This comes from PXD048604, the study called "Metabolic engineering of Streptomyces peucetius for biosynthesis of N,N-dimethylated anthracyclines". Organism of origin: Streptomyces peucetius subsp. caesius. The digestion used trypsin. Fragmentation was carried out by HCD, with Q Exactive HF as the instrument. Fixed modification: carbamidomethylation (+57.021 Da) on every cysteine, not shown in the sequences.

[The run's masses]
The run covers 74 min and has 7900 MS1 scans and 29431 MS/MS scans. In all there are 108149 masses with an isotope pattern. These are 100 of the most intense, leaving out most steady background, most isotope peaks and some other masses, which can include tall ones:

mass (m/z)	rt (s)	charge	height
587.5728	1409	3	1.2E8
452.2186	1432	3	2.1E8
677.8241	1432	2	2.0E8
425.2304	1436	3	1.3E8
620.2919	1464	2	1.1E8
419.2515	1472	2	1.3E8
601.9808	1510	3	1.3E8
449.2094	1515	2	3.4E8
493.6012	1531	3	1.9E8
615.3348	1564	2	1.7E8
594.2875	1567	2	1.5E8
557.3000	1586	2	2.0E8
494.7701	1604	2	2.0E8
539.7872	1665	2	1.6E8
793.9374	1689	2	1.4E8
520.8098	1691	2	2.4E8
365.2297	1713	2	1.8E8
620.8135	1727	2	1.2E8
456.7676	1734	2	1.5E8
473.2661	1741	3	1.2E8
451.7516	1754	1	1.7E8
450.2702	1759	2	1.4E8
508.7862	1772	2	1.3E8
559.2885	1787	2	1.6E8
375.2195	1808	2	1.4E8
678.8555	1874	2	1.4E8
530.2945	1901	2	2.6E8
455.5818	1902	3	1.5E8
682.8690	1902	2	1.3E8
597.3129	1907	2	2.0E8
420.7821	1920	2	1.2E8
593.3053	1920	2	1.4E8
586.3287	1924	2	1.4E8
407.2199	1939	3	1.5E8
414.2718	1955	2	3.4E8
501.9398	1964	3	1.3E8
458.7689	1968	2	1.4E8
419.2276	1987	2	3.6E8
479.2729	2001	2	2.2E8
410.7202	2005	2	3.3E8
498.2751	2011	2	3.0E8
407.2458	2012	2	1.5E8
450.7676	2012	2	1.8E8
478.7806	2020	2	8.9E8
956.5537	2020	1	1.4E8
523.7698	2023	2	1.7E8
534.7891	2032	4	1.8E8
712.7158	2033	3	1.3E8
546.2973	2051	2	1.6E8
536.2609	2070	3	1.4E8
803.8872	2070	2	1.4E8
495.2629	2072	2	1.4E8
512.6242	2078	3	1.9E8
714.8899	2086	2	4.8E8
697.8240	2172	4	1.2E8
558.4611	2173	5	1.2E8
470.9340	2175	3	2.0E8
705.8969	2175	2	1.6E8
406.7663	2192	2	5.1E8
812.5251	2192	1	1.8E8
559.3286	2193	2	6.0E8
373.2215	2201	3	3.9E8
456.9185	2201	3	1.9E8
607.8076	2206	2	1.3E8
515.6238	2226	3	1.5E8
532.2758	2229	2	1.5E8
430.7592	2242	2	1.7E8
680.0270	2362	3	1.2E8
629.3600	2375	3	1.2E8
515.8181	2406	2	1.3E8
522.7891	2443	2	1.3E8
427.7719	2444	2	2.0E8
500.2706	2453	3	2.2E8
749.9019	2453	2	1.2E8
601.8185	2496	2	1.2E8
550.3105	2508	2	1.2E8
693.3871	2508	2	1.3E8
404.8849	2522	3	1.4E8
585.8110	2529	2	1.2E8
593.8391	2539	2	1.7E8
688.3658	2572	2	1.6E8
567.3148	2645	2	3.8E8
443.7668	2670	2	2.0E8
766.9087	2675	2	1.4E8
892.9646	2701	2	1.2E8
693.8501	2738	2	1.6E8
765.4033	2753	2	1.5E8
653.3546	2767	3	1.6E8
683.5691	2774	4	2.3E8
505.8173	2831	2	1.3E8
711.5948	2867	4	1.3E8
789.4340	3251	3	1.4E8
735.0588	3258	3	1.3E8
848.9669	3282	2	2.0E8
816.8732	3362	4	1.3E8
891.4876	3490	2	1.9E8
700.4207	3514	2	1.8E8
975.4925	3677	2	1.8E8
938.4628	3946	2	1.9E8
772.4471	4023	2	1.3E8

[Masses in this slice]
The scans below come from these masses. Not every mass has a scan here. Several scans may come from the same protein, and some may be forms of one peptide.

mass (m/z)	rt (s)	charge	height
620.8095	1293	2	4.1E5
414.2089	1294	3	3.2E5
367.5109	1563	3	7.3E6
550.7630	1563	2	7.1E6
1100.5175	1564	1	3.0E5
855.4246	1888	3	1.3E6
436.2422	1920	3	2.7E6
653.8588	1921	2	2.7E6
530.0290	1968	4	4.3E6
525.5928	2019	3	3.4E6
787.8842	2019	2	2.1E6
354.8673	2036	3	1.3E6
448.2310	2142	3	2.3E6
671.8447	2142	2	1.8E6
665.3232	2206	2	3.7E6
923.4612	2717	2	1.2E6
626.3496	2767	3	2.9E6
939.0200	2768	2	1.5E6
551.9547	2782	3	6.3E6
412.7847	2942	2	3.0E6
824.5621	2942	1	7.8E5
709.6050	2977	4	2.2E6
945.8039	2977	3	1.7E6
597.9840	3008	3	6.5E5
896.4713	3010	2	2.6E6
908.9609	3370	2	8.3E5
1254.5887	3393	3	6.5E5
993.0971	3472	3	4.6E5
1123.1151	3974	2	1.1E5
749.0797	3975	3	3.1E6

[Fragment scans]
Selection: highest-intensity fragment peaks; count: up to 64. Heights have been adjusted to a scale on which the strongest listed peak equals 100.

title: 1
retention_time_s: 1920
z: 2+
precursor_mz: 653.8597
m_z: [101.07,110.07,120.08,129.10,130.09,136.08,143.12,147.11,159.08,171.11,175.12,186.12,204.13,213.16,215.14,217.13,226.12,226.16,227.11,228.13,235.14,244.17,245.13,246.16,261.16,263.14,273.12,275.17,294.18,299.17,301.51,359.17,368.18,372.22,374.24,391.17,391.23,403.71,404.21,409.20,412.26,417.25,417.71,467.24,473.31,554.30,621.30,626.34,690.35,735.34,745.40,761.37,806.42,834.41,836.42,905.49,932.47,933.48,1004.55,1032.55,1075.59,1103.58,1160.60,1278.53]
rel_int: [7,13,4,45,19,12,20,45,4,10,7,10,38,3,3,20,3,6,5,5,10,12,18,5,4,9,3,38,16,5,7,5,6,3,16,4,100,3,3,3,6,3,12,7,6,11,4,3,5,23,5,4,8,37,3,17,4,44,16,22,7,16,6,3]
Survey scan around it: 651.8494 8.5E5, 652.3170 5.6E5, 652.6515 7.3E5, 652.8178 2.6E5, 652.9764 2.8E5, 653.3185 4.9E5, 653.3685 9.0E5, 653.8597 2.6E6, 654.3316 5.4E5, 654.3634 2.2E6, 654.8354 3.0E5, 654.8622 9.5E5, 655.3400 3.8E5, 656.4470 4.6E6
Proposed sequence: SRDYVNVVVAGK
Match probability: 0.99
Lower-ranked matches: none close
Explained peaks: 129.10 = y1-H2O, 147.11 = y1, 933.48 = b8, 275.17 = y3, 204.13 = y2, 834.41 = b7, 735.34 = b6, 1032.55 = b9, 143.12 = VA-CO internal, 130.09 = y1-NH3, 905.49 = a8, 374.24 = y4, 1103.58 = b10, 136.08 = imm(Y), 417.71 = b7^2, 186.12 = y2-H2O, 235.14 = YV-CO internal, 171.11 = VA internal, 263.14 = YV internal, 806.42 = a7, 1075.59 = a10, 467.24 = b8^2, 368.18 = b6^2, 412.26 = VNVV internal, 1160.60 = b11, 473.31 = y5, 227.11 = b2-NH3, 228.13 = VAG internal, 359.17 = b3, 621.30 = b5, 409.20 = b7-NH3^2

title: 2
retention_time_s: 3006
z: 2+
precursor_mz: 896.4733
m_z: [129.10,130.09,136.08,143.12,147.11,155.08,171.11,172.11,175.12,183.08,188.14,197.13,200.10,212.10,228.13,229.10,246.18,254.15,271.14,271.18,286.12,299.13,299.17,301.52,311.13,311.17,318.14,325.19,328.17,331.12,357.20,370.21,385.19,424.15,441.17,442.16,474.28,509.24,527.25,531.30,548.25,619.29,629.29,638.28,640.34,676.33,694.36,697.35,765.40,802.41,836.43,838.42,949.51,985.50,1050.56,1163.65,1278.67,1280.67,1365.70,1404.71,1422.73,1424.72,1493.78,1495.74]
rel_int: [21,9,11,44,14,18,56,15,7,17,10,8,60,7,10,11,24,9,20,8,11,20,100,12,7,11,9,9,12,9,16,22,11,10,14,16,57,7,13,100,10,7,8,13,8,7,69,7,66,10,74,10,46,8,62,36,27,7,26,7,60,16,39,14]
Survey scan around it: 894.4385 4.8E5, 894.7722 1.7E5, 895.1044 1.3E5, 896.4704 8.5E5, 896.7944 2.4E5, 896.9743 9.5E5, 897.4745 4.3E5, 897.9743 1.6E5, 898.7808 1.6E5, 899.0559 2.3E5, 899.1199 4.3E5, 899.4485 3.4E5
Proposed sequence: VAQAGSDLTLAAYGPMVK
Match probability: 0.99
Lower-ranked matches: none close
Explained peaks: 299.17 = b3, 531.30 = y5, 836.43 = y8, 694.36 = y6, 765.40 = y7, 1050.56 = y10, 1422.73 = y14, 200.10 = AQ internal, 474.28 = y4, 171.11 = b2, 949.51 = y9, 143.12 = a2, 1493.78 = y15, 1163.65 = y11, 1278.67 = y12, 1365.70 = y13, 246.18 = y2, 370.21 = b4, 129.10 = y1-H2O, 271.14 = AQA internal, 155.08 = GP internal, 172.11 = AQ-CO internal, 147.11 = y1, 328.17 = PMV internal, 385.19 = GPMV internal, 286.12 = GPM internal, 136.08 = imm(Y), 229.10 = PM internal, 838.42 = y17-NH3^2, 802.41 = y16-H2O^2, 331.12 = AGSD internal, 318.14 = YGP internal, 130.09 = y1-NH3, 271.18 = a3, 629.29 = b7, 1404.71 = y14-H2O

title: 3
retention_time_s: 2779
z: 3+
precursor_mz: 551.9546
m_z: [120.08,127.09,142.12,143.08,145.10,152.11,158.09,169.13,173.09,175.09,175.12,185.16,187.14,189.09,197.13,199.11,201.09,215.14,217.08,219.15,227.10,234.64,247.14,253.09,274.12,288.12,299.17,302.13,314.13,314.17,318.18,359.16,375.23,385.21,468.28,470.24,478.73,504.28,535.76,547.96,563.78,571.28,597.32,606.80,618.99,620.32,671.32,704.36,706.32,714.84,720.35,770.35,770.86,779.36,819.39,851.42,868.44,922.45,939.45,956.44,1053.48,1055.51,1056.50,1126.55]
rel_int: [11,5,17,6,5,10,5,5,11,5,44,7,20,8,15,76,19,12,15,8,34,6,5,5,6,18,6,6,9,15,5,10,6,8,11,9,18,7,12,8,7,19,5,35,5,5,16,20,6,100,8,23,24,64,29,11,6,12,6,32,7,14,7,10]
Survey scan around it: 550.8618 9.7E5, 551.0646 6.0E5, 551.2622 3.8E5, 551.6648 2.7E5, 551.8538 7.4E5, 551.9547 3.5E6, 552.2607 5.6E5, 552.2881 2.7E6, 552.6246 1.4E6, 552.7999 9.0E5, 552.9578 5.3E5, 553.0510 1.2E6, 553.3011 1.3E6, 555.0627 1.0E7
Proposed sequence: LTAELAVHDAEESLR
Match probability: 0.99
Lower-ranked matches: none close
Explained peaks: 175.12 = y1, 956.44 = y8, 819.39 = y7, 187.14 = a2, 704.36 = y6, 478.73 = y8^2, 314.17 = AEL internal, 197.13 = b2-H2O, 1055.51 = y9, 215.14 = b2, 1126.55 = y10, 720.35 = y13^2, 385.21 = AELA internal, 563.78 = y10^2, 504.28 = y4, 302.13 = TAE internal, 375.23 = y3, 620.32 = y11^2, 158.09 = y1-NH3

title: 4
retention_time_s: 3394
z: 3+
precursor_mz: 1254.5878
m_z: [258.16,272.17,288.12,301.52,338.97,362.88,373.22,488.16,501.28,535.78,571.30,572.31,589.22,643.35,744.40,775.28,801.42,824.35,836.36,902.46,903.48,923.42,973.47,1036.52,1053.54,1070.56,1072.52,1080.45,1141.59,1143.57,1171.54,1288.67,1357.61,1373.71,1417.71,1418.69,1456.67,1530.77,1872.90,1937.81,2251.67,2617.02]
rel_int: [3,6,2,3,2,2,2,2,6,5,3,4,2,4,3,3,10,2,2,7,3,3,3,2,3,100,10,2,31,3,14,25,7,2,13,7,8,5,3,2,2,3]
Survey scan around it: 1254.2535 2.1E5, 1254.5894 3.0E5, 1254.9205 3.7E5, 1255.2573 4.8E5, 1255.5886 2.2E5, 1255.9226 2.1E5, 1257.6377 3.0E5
Proposed sequence: TFSADGEQHVVWVTDAEGDDALEFAPATGTAAGATPR isolated at M+1
Match probability: 0.90
Lower-ranked matches: none close
Explained peaks: 1070.56 = y12, 1141.59 = y13, 1288.67 = y14, 1171.54 = b11, 1417.71 = y15, 801.42 = y9, 1456.67 = b13, 1357.61 = b12, 902.46 = y10, 272.17 = y2, 501.28 = y5, 535.78 = y12^2, 1530.77 = y16, 643.35 = y7, 572.31 = y6, 1053.54 = y12-NH3, 571.30 = y13^2, 744.40 = y8, 373.22 = y3, 1080.45 = b20^2, 288.12 = TDA internal

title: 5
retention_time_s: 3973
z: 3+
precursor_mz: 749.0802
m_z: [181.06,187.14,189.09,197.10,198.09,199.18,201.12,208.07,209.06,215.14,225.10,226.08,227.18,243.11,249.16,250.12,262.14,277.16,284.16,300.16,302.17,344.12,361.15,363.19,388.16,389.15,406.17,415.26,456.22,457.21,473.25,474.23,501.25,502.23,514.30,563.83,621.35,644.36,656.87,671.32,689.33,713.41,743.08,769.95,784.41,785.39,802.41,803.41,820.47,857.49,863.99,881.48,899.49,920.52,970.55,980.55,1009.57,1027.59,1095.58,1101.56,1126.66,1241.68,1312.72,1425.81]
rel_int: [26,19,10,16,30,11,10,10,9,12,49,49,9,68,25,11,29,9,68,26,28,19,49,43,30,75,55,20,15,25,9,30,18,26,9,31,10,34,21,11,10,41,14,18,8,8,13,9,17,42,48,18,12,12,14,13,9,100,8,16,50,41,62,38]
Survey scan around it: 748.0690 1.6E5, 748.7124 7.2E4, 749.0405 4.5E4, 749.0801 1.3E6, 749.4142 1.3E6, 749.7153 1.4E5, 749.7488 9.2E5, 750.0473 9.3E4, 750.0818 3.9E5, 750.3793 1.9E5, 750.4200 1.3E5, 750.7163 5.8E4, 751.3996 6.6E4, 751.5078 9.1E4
Proposed sequence: QNYISTILADVGLGRPAITDK
Match probability: 0.99
Lower-ranked matches: none close
From: Iron-siderophore ABC transporter substrate-binding protein (OGH68_16215, A0ABY6I7G3)
Explained peaks: 1027.59 = y10, 389.15 = b3-NH3, 243.11 = b2, 284.16 = IST-H2O internal, 1312.72 = y13, 406.17 = b3, 1126.66 = y11, 226.08 = b2-NH3, 225.10 = b2-H2O, 863.99 = y17^2, 363.19 = y3, 857.49 = y8, 1241.68 = y12, 713.41 = y14^2, 1425.81 = y14, 644.36 = y6, 563.83 = y11^2, 388.16 = b3-H2O, 262.14 = y2, 302.17 = IST internal, 300.16 = LAD internal, 502.23 = b4-NH3, 249.16 = YI-CO internal, 656.87 = y13^2, 415.26 = ISTI internal, 187.14 = TI-CO internal, 769.95 = y15^2, 501.25 = b4-H2O, 820.47 = y16^2, 1101.56 = b10-H2O, 743.08 = precursor-H2O^3, 802.41 = b7-H2O, 920.52 = y18^2, 215.14 = TI internal, 199.18 = IL-CO internal, 689.33 = b6-H2O, 621.35 = y12^2, 201.12 = IS internal, 189.09 = ST internal, 227.18 = IL internal, 1009.57 = y10-H2O, 514.30 = y10^2, 277.16 = YI internal

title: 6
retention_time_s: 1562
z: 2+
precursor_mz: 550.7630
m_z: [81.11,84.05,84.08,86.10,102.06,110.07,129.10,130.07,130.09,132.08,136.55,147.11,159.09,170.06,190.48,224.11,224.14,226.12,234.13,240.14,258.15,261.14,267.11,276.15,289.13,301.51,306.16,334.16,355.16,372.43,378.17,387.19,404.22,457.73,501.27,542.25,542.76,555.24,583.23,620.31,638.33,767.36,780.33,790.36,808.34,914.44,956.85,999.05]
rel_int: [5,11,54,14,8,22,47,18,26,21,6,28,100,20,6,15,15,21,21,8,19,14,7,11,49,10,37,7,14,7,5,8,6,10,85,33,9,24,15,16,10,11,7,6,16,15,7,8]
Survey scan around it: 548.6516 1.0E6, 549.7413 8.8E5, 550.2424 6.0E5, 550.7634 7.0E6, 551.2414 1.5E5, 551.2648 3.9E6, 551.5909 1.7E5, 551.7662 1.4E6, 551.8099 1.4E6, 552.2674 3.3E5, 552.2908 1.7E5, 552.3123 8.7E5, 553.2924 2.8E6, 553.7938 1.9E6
Proposed sequence: WFEHPQEK
Match probability: 0.99
Lower-ranked matches: none close
Explained peaks: 159.09 = imm(W), 501.27 = y4, 84.08 = imm(K-NH3), 129.10 = y1-H2O, 306.16 = a2, 542.25 = precursor-NH3^2, 147.11 = y1, 130.09 = y1-NH3, 110.07 = imm(H), 226.12 = PQ internal, 258.15 = y2-H2O, 620.31 = y5-H2O, 808.34 = b6-NH3, 914.44 = y7, 355.16 = PQE internal, 276.15 = y2, 767.36 = y6, 84.05 = imm(E-H2O), 457.73 = y7^2, 638.33 = y5, 387.19 = y3-NH3, 102.06 = imm(E), 267.11 = EH internal, 334.16 = b2, 404.22 = y3

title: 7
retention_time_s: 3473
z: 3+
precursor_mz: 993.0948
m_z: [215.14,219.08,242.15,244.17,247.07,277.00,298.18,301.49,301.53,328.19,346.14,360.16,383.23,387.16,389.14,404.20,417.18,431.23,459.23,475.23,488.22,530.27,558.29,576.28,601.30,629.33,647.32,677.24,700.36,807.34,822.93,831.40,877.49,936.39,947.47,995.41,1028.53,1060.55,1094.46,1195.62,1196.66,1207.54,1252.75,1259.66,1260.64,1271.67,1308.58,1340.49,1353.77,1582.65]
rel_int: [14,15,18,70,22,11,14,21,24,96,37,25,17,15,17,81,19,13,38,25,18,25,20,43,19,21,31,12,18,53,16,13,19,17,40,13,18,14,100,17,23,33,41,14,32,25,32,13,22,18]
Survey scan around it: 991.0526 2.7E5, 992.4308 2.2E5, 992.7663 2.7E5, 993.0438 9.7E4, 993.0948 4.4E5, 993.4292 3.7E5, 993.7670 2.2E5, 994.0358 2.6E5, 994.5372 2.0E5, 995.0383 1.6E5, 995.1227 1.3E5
Proposed sequence: VLDMVAAMDDEGFGGCTLTGECATACPK isolated at M+1
Match probability: 0.99
Lower-ranked matches: none close
Explained peaks: 1094.46 = y10, 328.19 = b3, 404.20 = y3, 244.17 = y2, 807.34 = y7, 576.28 = y5, 459.23 = b4, 346.14 = DMV internal, 1207.54 = y11, 1308.58 = y12, 647.32 = y6, 475.23 = y4, 360.16 = LDM internal, 247.07 = DM internal, 629.33 = b6, 558.29 = b5, 242.15 = VAA internal, 1582.65 = y15, 700.36 = b7, 936.39 = y8, 389.14 = AAMD internal, 219.08 = DM-CO internal, 387.16 = y3-NH3, 215.14 = TL internal, 831.40 = b8

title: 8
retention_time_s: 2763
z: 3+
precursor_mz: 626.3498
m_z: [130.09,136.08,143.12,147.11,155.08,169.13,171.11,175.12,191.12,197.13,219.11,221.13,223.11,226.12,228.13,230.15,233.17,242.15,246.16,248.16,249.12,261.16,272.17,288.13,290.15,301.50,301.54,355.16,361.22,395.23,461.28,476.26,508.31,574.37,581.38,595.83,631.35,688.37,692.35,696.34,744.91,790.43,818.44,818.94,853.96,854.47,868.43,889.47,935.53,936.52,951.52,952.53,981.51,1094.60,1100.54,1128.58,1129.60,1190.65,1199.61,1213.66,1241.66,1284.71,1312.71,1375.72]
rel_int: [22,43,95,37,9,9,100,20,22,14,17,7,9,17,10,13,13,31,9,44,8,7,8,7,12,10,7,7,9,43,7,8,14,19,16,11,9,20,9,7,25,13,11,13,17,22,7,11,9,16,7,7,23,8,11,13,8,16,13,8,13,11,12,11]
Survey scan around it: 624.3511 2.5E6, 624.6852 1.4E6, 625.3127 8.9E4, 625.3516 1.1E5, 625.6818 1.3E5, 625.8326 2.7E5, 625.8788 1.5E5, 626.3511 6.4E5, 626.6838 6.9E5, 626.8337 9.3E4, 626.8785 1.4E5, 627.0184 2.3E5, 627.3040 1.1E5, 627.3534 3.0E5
Proposed sequence: VAAFINAPSRNEVIFTK
Match probability: 0.99
Lower-ranked matches: none close
Explained peaks: 171.11 = b2, 143.12 = a2, 248.16 = y2, 395.23 = y3, 147.11 = y1, 242.15 = b3, 744.91 = y13^2, 191.12 = AF-CO internal, 130.09 = y1-NH3, 854.47 = y15^2 M+1, 688.37 = y12^2, 219.11 = AF internal, 853.96 = y15^2, 1190.65 = y10, 508.31 = y4, 230.15 = y2-H2O, 233.17 = FI-CO internal, 818.94 = y14^2 M+1, 290.15 = AAF internal, 595.83 = y10^2, 1375.72 = y12, 889.47 = y16^2, 818.44 = y14^2, 228.13 = IN internal, 631.35 = y11^2, 249.12 = FT internal, 221.13 = FT-CO internal, 261.16 = FI internal

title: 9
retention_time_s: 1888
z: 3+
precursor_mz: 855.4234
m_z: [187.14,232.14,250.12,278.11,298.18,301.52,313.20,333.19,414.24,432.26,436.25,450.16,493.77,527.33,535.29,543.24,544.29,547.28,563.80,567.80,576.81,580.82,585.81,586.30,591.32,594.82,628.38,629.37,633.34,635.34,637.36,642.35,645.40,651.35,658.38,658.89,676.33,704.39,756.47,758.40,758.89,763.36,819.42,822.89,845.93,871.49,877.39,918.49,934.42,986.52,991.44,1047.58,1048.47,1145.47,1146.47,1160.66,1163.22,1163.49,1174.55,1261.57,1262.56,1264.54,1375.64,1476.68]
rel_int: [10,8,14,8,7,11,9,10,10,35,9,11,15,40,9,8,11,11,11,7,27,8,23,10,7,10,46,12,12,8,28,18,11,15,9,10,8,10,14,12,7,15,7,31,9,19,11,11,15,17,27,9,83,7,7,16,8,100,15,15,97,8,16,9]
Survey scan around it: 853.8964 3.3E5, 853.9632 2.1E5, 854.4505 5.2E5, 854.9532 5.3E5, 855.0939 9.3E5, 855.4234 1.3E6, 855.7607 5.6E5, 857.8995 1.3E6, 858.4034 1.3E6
Proposed sequence: no confident match

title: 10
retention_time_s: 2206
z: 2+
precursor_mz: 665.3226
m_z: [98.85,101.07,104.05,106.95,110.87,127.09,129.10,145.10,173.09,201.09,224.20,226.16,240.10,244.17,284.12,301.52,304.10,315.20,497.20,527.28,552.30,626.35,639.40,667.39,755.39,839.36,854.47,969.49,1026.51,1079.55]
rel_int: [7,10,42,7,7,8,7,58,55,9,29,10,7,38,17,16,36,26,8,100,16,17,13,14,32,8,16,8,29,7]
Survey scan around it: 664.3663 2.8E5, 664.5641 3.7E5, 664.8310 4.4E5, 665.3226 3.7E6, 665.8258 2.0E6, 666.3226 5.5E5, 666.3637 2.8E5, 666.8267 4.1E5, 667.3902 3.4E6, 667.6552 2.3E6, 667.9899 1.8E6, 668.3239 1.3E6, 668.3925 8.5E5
Proposed sequence: TAMGDVEVPDAPK
Match probability: 0.99
Lower-ranked matches: none close
From: Iron-siderophore ABC transporter substrate-binding protein (OGH68_16215, A0ABY6I7G3)
Explained peaks: 527.28 = y5, 145.10 = a2, 173.09 = b2, 104.05 = imm(M), 244.17 = y2, 304.10 = MGD internal, 755.39 = y7, 1026.51 = y10, 315.20 = y3, 284.12 = PDA internal, 626.35 = y6, 854.47 = y8, 226.16 = y2-H2O, 969.49 = y9, 129.10 = y1-H2O

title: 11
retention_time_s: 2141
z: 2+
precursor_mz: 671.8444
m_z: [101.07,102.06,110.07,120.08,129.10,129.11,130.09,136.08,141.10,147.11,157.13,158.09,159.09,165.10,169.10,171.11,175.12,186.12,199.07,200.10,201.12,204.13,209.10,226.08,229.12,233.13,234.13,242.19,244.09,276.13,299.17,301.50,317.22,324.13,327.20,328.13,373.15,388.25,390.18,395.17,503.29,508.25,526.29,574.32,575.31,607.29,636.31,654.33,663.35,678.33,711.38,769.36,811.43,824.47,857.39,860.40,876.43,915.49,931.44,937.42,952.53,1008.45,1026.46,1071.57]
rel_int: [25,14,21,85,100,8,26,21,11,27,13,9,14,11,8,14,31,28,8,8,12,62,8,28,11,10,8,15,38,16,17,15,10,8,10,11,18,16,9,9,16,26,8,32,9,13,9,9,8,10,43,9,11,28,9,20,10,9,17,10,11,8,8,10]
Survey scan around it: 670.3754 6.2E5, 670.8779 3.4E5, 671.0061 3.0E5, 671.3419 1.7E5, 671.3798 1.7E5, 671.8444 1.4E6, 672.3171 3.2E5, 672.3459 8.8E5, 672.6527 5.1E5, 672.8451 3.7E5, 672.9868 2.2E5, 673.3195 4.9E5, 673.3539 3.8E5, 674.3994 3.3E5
Proposed sequence: ENFQLHADALGK
Match probability: 0.99
Lower-ranked matches: none close
From: Iron-siderophore ABC transporter substrate-binding protein (OGH68_16215, A0ABY6I7G3)
Explained peaks: 129.10 = y1-H2O, 120.08 = imm(F), 204.13 = y2, 711.38 = y7, 244.09 = b2, 574.32 = y6, 226.08 = b2-H2O, 824.47 = y8, 186.12 = y2-H2O, 147.11 = y1, 130.09 = y1-NH3, 101.07 = imm(Q), 110.07 = imm(H), 373.15 = b3-H2O, 276.13 = FQ internal, 503.29 = y5, 388.25 = y4, 102.06 = a1, 171.11 = LG internal, 952.53 = y9, 317.22 = y3, 937.42 = b8-H2O, 390.18 = NFQ internal, 769.36 = b6, 395.17 = HADA internal, 1008.45 = b9-H2O, 324.13 = HAD internal, 209.10 = HA internal, 1026.46 = b9

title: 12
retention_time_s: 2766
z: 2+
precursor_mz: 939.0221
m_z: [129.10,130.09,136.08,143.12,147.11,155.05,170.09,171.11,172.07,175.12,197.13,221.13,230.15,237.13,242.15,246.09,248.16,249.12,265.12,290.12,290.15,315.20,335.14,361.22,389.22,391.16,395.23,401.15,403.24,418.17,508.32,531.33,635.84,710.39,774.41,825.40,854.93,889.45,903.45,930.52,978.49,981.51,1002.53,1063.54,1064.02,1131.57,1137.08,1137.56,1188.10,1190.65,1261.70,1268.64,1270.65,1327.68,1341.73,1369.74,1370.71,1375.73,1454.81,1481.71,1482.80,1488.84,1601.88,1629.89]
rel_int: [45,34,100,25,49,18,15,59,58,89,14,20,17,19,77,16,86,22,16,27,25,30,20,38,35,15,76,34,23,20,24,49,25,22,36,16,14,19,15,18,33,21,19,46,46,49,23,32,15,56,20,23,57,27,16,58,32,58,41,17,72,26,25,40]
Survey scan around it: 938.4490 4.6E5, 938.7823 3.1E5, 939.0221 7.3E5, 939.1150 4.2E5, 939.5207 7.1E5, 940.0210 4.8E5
Same neutral mass as scan 8, in a different charge state and at about the same time. Recurring here: scan 8's b2, b3, y1, y2, y3, y4, y10 and y12.
Proposed sequence: VAAFINAPSRNEVIFTK
Match probability: 0.99
Lower-ranked matches: none close
Explained peaks: 248.16 = y2, 242.15 = b3, 395.23 = y3, 1482.80 = b14, 171.11 = b2, 1369.74 = b13, 1375.73 = y12, 1270.65 = b12, 1190.65 = y10, 147.11 = y1, 129.10 = y1-H2O, 1454.81 = a14, 1629.89 = b15, 361.22 = a4, 389.22 = b4, 130.09 = y1-NH3, 1488.84 = y13, 635.84 = b12^2, 143.12 = a2, 1601.88 = a15, 290.15 = AAF internal, 508.32 = y4, 403.24 = AAFI internal, 249.12 = FT internal, 221.13 = FT-CO internal, 1261.70 = y11, 930.52 = precursor-NH3^2, 230.15 = y2-H2O, 1341.73 = a13

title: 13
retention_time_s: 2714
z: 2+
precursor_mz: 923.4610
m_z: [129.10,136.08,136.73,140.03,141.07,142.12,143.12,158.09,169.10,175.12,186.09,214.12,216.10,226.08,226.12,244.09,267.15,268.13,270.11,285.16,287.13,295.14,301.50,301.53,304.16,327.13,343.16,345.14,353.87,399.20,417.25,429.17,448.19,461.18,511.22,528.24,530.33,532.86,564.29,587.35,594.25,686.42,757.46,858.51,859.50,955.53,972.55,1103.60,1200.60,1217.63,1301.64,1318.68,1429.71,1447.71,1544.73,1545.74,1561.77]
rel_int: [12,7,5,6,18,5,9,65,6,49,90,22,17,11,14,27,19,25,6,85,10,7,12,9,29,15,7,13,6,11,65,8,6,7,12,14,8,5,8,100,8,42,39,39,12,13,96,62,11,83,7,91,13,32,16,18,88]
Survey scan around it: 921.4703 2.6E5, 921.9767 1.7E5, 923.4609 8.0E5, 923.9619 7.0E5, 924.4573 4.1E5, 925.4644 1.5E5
Proposed sequence: NAVNETNMNTAVGIIER
Match probability: 0.99
Lower-ranked matches: none close
Explained peaks: 587.35 = y5, 972.55 = y9, 1318.68 = y12, 186.09 = b2, 1561.77 = y14, 285.16 = b3, 1217.63 = y11, 158.09 = a2, 417.25 = y3, 1103.60 = y10, 175.12 = y1, 686.42 = y6, 858.51 = y8, 757.46 = y7, 1447.71 = y13, 304.16 = y2, 244.09 = NE internal, 268.13 = b3-NH3, 214.12 = VN internal, 267.15 = b3-H2O, 1545.74 = y14-NH3 M+1, 216.10 = TN internal, 1544.73 = y14-NH3, 528.24 = b5, 955.53 = y9-NH3, 345.14 = NET internal, 1429.71 = y13-H2O, 511.22 = b5-NH3, 1200.60 = y11-NH3, 226.08 = NE-H2O internal, 399.20 = b4, 287.13 = y2-NH3, 530.33 = y4, 343.16 = VNE internal, 1301.64 = y12-NH3

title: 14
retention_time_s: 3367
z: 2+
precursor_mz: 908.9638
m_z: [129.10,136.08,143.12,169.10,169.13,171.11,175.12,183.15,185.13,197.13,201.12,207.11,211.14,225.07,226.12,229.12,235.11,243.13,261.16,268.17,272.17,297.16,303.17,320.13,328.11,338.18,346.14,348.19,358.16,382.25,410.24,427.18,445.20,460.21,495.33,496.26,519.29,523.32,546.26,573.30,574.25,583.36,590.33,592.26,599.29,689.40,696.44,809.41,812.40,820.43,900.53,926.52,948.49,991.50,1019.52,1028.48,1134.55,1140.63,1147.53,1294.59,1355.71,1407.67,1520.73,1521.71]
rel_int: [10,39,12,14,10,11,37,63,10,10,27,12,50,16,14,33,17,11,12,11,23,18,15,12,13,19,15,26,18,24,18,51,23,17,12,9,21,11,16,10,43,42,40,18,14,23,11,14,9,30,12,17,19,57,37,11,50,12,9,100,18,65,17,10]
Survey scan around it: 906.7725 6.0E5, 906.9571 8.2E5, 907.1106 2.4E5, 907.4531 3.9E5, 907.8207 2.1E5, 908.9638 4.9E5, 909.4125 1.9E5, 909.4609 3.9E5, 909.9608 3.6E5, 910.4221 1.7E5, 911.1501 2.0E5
Proposed sequence: AGAPILCDAQMVASGVTR
Match probability: 0.90
Lower-ranked matches: none close
Explained peaks: 1294.59 = y12, 1407.67 = y13, 1134.55 = y11, 590.33 = y6, 1019.52 = y10, 175.12 = y1, 820.43 = y8, 382.25 = a5, 689.40 = y7, 519.29 = y5, 948.49 = y9, 410.24 = b5, 297.16 = b4, 1520.73 = y14, 599.29 = PILCD internal, 809.41 = y15^2, 226.12 = GAP internal, 495.33 = a6, 523.32 = b6, 573.30 = y6-NH3

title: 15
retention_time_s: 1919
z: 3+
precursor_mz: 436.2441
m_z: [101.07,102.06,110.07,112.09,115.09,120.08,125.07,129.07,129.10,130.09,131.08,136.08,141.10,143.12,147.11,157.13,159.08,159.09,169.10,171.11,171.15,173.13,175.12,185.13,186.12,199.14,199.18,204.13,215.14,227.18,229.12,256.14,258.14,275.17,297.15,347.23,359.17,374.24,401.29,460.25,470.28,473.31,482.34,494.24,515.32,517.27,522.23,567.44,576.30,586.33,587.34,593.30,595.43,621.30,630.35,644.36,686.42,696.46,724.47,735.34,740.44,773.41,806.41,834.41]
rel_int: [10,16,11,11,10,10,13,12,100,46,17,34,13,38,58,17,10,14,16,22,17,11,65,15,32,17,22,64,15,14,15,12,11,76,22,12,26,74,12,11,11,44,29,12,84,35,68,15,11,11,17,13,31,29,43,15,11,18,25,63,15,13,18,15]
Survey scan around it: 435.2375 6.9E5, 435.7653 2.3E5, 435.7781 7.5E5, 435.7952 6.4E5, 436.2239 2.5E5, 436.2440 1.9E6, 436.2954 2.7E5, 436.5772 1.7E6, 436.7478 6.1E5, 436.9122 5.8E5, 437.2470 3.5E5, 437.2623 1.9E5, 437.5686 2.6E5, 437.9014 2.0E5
Same neutral mass as scan 1, in a different charge state and at about the same time. The peaks in common include scan 1's b5, b6, b7, y1, y2, y3, y4 and y5.
Proposed sequence: SRDYVNVVVAGK
Match probability: 0.99
Lower-ranked matches: none close
Explained peaks: 129.10 = y1-H2O, 275.17 = y3, 374.24 = y4, 522.23 = b4, 204.13 = y2, 735.34 = b6, 147.11 = y1, 130.09 = y1-NH3, 473.31 = y5, 136.08 = imm(Y), 186.12 = y2-H2O, 621.30 = b5, 359.17 = b3, 806.41 = a7, 834.41 = b7, 593.30 = a5, 494.24 = a4, 258.14 = y3-NH3, 686.42 = y7, 112.09 = imm(R-NH3)

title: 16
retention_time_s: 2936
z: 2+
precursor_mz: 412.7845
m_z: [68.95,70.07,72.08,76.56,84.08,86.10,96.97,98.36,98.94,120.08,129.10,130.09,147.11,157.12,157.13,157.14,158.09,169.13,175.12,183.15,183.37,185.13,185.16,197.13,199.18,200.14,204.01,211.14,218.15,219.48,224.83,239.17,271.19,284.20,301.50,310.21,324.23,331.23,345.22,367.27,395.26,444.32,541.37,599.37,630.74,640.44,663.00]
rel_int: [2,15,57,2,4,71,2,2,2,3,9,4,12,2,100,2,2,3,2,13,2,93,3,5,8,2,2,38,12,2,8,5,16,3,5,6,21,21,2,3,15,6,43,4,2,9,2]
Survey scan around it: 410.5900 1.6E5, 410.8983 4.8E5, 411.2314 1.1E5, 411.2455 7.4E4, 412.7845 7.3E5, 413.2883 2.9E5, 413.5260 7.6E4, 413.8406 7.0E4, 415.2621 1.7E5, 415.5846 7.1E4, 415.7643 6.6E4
Proposed sequence: ALVPLLAK
Match probability: 0.90
Lower-ranked matches: none close
Explained peaks: 157.13 = a2, 185.13 = b2, 86.10 = imm(L/I), 72.08 = imm(V), 541.37 = y5, 211.14 = PL internal, 331.23 = y3, 324.23 = PLL internal, 271.19 = y5^2, 70.07 = imm(P), 395.26 = PLLA internal, 183.15 = PL-CO internal, 147.11 = y1, 218.15 = y2, 640.44 = y6, 129.10 = y1-H2O, 444.32 = y4, 310.21 = LVP internal, 197.13 = VP internal, 84.08 = imm(K-NH3), 130.09 = y1-NH3, 284.20 = b3, 169.13 = VP-CO internal, 200.14 = y2-H2O

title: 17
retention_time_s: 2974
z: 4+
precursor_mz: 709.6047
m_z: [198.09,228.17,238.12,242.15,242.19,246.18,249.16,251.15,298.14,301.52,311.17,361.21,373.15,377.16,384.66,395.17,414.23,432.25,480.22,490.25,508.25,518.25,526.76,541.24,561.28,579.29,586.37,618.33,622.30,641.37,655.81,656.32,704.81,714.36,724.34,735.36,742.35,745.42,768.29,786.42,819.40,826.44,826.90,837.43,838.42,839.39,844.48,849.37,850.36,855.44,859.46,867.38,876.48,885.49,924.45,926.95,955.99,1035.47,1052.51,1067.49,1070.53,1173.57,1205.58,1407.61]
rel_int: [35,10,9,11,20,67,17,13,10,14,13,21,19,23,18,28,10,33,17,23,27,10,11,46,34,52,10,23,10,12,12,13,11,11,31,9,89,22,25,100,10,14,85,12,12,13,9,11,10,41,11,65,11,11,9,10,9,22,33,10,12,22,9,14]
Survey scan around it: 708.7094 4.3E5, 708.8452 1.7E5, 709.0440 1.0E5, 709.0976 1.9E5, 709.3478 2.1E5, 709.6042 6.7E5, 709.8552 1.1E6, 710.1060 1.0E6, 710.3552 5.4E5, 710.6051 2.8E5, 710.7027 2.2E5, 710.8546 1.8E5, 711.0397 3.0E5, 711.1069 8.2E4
Proposed sequence: EQHLAYIQSLPSASHCQVPAWADVK
Match probability: 0.99
Lower-ranked matches: none close
Explained peaks: 786.42 = y7, 742.35 = b6, 826.90 = y15^2, 246.18 = y2, 579.29 = b5, 541.24 = PAWAD internal, 855.44 = b7, 198.09 = b3^2, 561.28 = b5-H2O, 432.25 = y4, 1052.51 = b9-H2O, 724.34 = b6-H2O, 395.17 = b3, 508.25 = b4, 490.25 = y13^3, 618.33 = y5, 377.16 = b3-H2O, 1173.57 = y10, 361.21 = y3, 373.15 = WAD internal, 480.22 = PSASH internal, 251.15 = HL internal, 656.32 = y11^2 M+1, 837.43 = b7-H2O, 655.81 = y11^2, 1070.53 = b9, 838.42 = b7-NH3, 885.49 = y8, 526.76 = b9-H2O^2, 714.36 = a6, 242.15 = IQ internal, 926.95 = y17^2, 228.17 = y2-H2O

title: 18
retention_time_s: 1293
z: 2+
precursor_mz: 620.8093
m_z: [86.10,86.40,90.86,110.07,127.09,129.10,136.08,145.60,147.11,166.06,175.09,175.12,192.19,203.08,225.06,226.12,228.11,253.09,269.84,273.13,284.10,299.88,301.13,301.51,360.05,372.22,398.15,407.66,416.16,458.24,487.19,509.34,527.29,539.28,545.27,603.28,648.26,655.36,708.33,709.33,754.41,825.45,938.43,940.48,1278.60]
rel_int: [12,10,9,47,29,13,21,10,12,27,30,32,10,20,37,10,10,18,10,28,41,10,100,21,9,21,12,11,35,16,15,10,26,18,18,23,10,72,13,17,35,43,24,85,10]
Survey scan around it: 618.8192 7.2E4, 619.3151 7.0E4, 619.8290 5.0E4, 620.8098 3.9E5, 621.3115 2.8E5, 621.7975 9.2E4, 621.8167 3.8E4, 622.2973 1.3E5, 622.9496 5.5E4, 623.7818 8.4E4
Proposed sequence: YHDAVGAPGTPR
Match probability: 0.99
Lower-ranked matches: none close
Explained peaks: 301.13 = b2, 940.48 = y10, 655.36 = y7, 110.07 = imm(H), 825.45 = y9, 754.41 = y8, 416.16 = b3, 175.12 = y1, 273.13 = a2, 527.29 = y5, 136.08 = imm(Y), 539.28 = y11^2, 253.09 = HD internal, 487.19 = b4, 398.15 = b3-H2O, 226.12 = GAP internal

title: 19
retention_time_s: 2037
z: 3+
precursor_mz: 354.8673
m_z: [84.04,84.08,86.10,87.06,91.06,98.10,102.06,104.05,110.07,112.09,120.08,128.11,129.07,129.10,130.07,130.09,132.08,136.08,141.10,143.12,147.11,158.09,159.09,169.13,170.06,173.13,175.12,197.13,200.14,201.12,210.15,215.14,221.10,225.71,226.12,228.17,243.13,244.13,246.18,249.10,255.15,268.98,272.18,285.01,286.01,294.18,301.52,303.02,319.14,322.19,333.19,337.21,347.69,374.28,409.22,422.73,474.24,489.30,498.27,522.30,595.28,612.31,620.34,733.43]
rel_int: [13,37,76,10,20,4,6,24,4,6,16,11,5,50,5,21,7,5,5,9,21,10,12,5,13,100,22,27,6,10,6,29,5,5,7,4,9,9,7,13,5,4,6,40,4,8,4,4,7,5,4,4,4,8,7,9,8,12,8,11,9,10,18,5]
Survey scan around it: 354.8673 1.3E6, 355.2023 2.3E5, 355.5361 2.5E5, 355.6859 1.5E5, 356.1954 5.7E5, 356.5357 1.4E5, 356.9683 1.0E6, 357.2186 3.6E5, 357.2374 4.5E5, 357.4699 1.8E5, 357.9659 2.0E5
Proposed sequence: SIELMDKVK
Match probability: 0.99
Lower-ranked matches: none close
Explained peaks: 173.13 = a2, 86.10 = imm(L/I), 129.10 = y1-H2O, 84.08 = imm(K-NH3), 104.05 = imm(M), 130.09 = y1-NH3, 147.11 = y1, 620.34 = y5, 84.04 = imm(E-H2O), 489.30 = y4, 201.12 = b2, 422.73 = y7-H2O^2, 374.28 = y3, 474.24 = MDKV internal, 246.18 = y2, 102.06 = imm(E), 733.43 = y6, 228.17 = y2-H2O

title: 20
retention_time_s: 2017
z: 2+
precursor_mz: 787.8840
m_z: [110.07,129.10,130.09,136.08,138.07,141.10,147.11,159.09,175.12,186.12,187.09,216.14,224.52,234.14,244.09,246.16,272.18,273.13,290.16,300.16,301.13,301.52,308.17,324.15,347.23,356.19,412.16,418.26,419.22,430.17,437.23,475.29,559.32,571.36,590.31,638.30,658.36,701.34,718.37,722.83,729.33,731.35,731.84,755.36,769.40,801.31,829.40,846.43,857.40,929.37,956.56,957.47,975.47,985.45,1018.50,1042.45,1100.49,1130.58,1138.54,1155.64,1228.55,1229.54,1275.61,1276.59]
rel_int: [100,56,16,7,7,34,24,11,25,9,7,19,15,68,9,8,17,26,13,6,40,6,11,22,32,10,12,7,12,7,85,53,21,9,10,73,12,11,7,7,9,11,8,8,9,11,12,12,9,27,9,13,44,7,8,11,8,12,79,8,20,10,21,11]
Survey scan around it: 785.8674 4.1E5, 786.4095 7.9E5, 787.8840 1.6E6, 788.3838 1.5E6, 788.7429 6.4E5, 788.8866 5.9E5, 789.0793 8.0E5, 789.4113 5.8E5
Proposed sequence: LWHYEQQDGALSK
Match probability: 0.99
Lower-ranked matches: none close
Explained peaks: 110.07 = imm(H), 437.23 = b3, 1138.54 = y10, 638.30 = y11^2, 234.14 = y2, 129.10 = y1-H2O, 475.29 = y5, 975.47 = y9, 301.13 = HY internal, 347.23 = y3, 273.13 = HY-CO internal, 147.11 = y1, 324.15 = WH internal, 1275.61 = y11, 1228.55 = b10, 216.14 = y2-H2O, 272.18 = a2, 130.09 = y1-NH3, 957.47 = y9-H2O, 846.43 = y8, 419.22 = b3-H2O, 829.40 = y8-NH3, 412.16 = HYE-H2O internal, 731.35 = y12^2, 159.09 = imm(W), 701.34 = y7-NH3, 590.31 = y6, 244.09 = QD internal, 857.40 = b6, 729.33 = b5, 1100.49 = b8, 718.37 = y7, 430.17 = HYE internal, 722.83 = y12-NH3^2, 985.45 = b7, 136.08 = imm(Y), 418.26 = y4, 300.16 = b2

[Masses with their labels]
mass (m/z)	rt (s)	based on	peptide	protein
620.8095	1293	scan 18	YHDAVGAPGTPR	-
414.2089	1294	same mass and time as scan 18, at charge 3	YHDAVGAPGTPR	-
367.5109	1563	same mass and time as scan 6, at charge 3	WFEHPQEK	-
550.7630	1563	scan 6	WFEHPQEK	-
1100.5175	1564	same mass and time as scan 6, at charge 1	WFEHPQEK	-
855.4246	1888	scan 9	unlabelled	-
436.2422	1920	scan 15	SRDYVNVVVAGK	-
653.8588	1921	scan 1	SRDYVNVVVAGK	-
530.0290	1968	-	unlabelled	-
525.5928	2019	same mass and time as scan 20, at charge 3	LWHYEQQDGALSK	-
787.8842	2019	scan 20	LWHYEQQDGALSK	-
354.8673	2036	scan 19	SIELMDKVK	-
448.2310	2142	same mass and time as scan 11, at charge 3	ENFQLHADALGK	Iron-siderophore ABC transporter substrate-binding protein (A0ABY6I7G3)
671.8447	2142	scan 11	ENFQLHADALGK	Iron-siderophore ABC transporter substrate-binding protein (A0ABY6I7G3)
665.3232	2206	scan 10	TAMGDVEVPDAPK	Iron-siderophore ABC transporter substrate-binding protein (A0ABY6I7G3)
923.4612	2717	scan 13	NAVNETNMNTAVGIIER	-
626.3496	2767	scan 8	VAAFINAPSRNEVIFTK	-
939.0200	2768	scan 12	VAAFINAPSRNEVIFTK	-
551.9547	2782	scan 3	LTAELAVHDAEESLR	-
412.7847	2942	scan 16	ALVPLLAK	-
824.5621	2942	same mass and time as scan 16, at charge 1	ALVPLLAK	-
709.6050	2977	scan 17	EQHLAYIQSLPSASHCQVPAWADVK	-
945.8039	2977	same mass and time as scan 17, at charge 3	EQHLAYIQSLPSASHCQVPAWADVK	-
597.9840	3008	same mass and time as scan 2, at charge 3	VAQAGSDLTLAAYGPMVK	-
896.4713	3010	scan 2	VAQAGSDLTLAAYGPMVK	-
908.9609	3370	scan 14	AGAPILCDAQMVASGVTR	-
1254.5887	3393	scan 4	TFSADGEQHVVWVTDAEGDDALEFAPATGTAAGATPR isolated at M+1	-
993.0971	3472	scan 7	VLDMVAAMDDEGFGGCTLTGECATACPK isolated at M+1	-
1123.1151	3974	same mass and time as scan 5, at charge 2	QNYISTILADVGLGRPAITDK	Iron-siderophore ABC transporter substrate-binding protein (A0ABY6I7G3)
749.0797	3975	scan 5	QNYISTILADVGLGRPAITDK	Iron-siderophore ABC transporter substrate-binding protein (A0ABY6I7G3)

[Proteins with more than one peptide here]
- Scans 5, 10 and 11: 3 peptides of Iron-siderophore ABC transporter substrate-binding protein (OGH68_16215, A0ABY6I7G3). These scans cover residues 48-60, 158-169 and 219-239 of its 324 residues.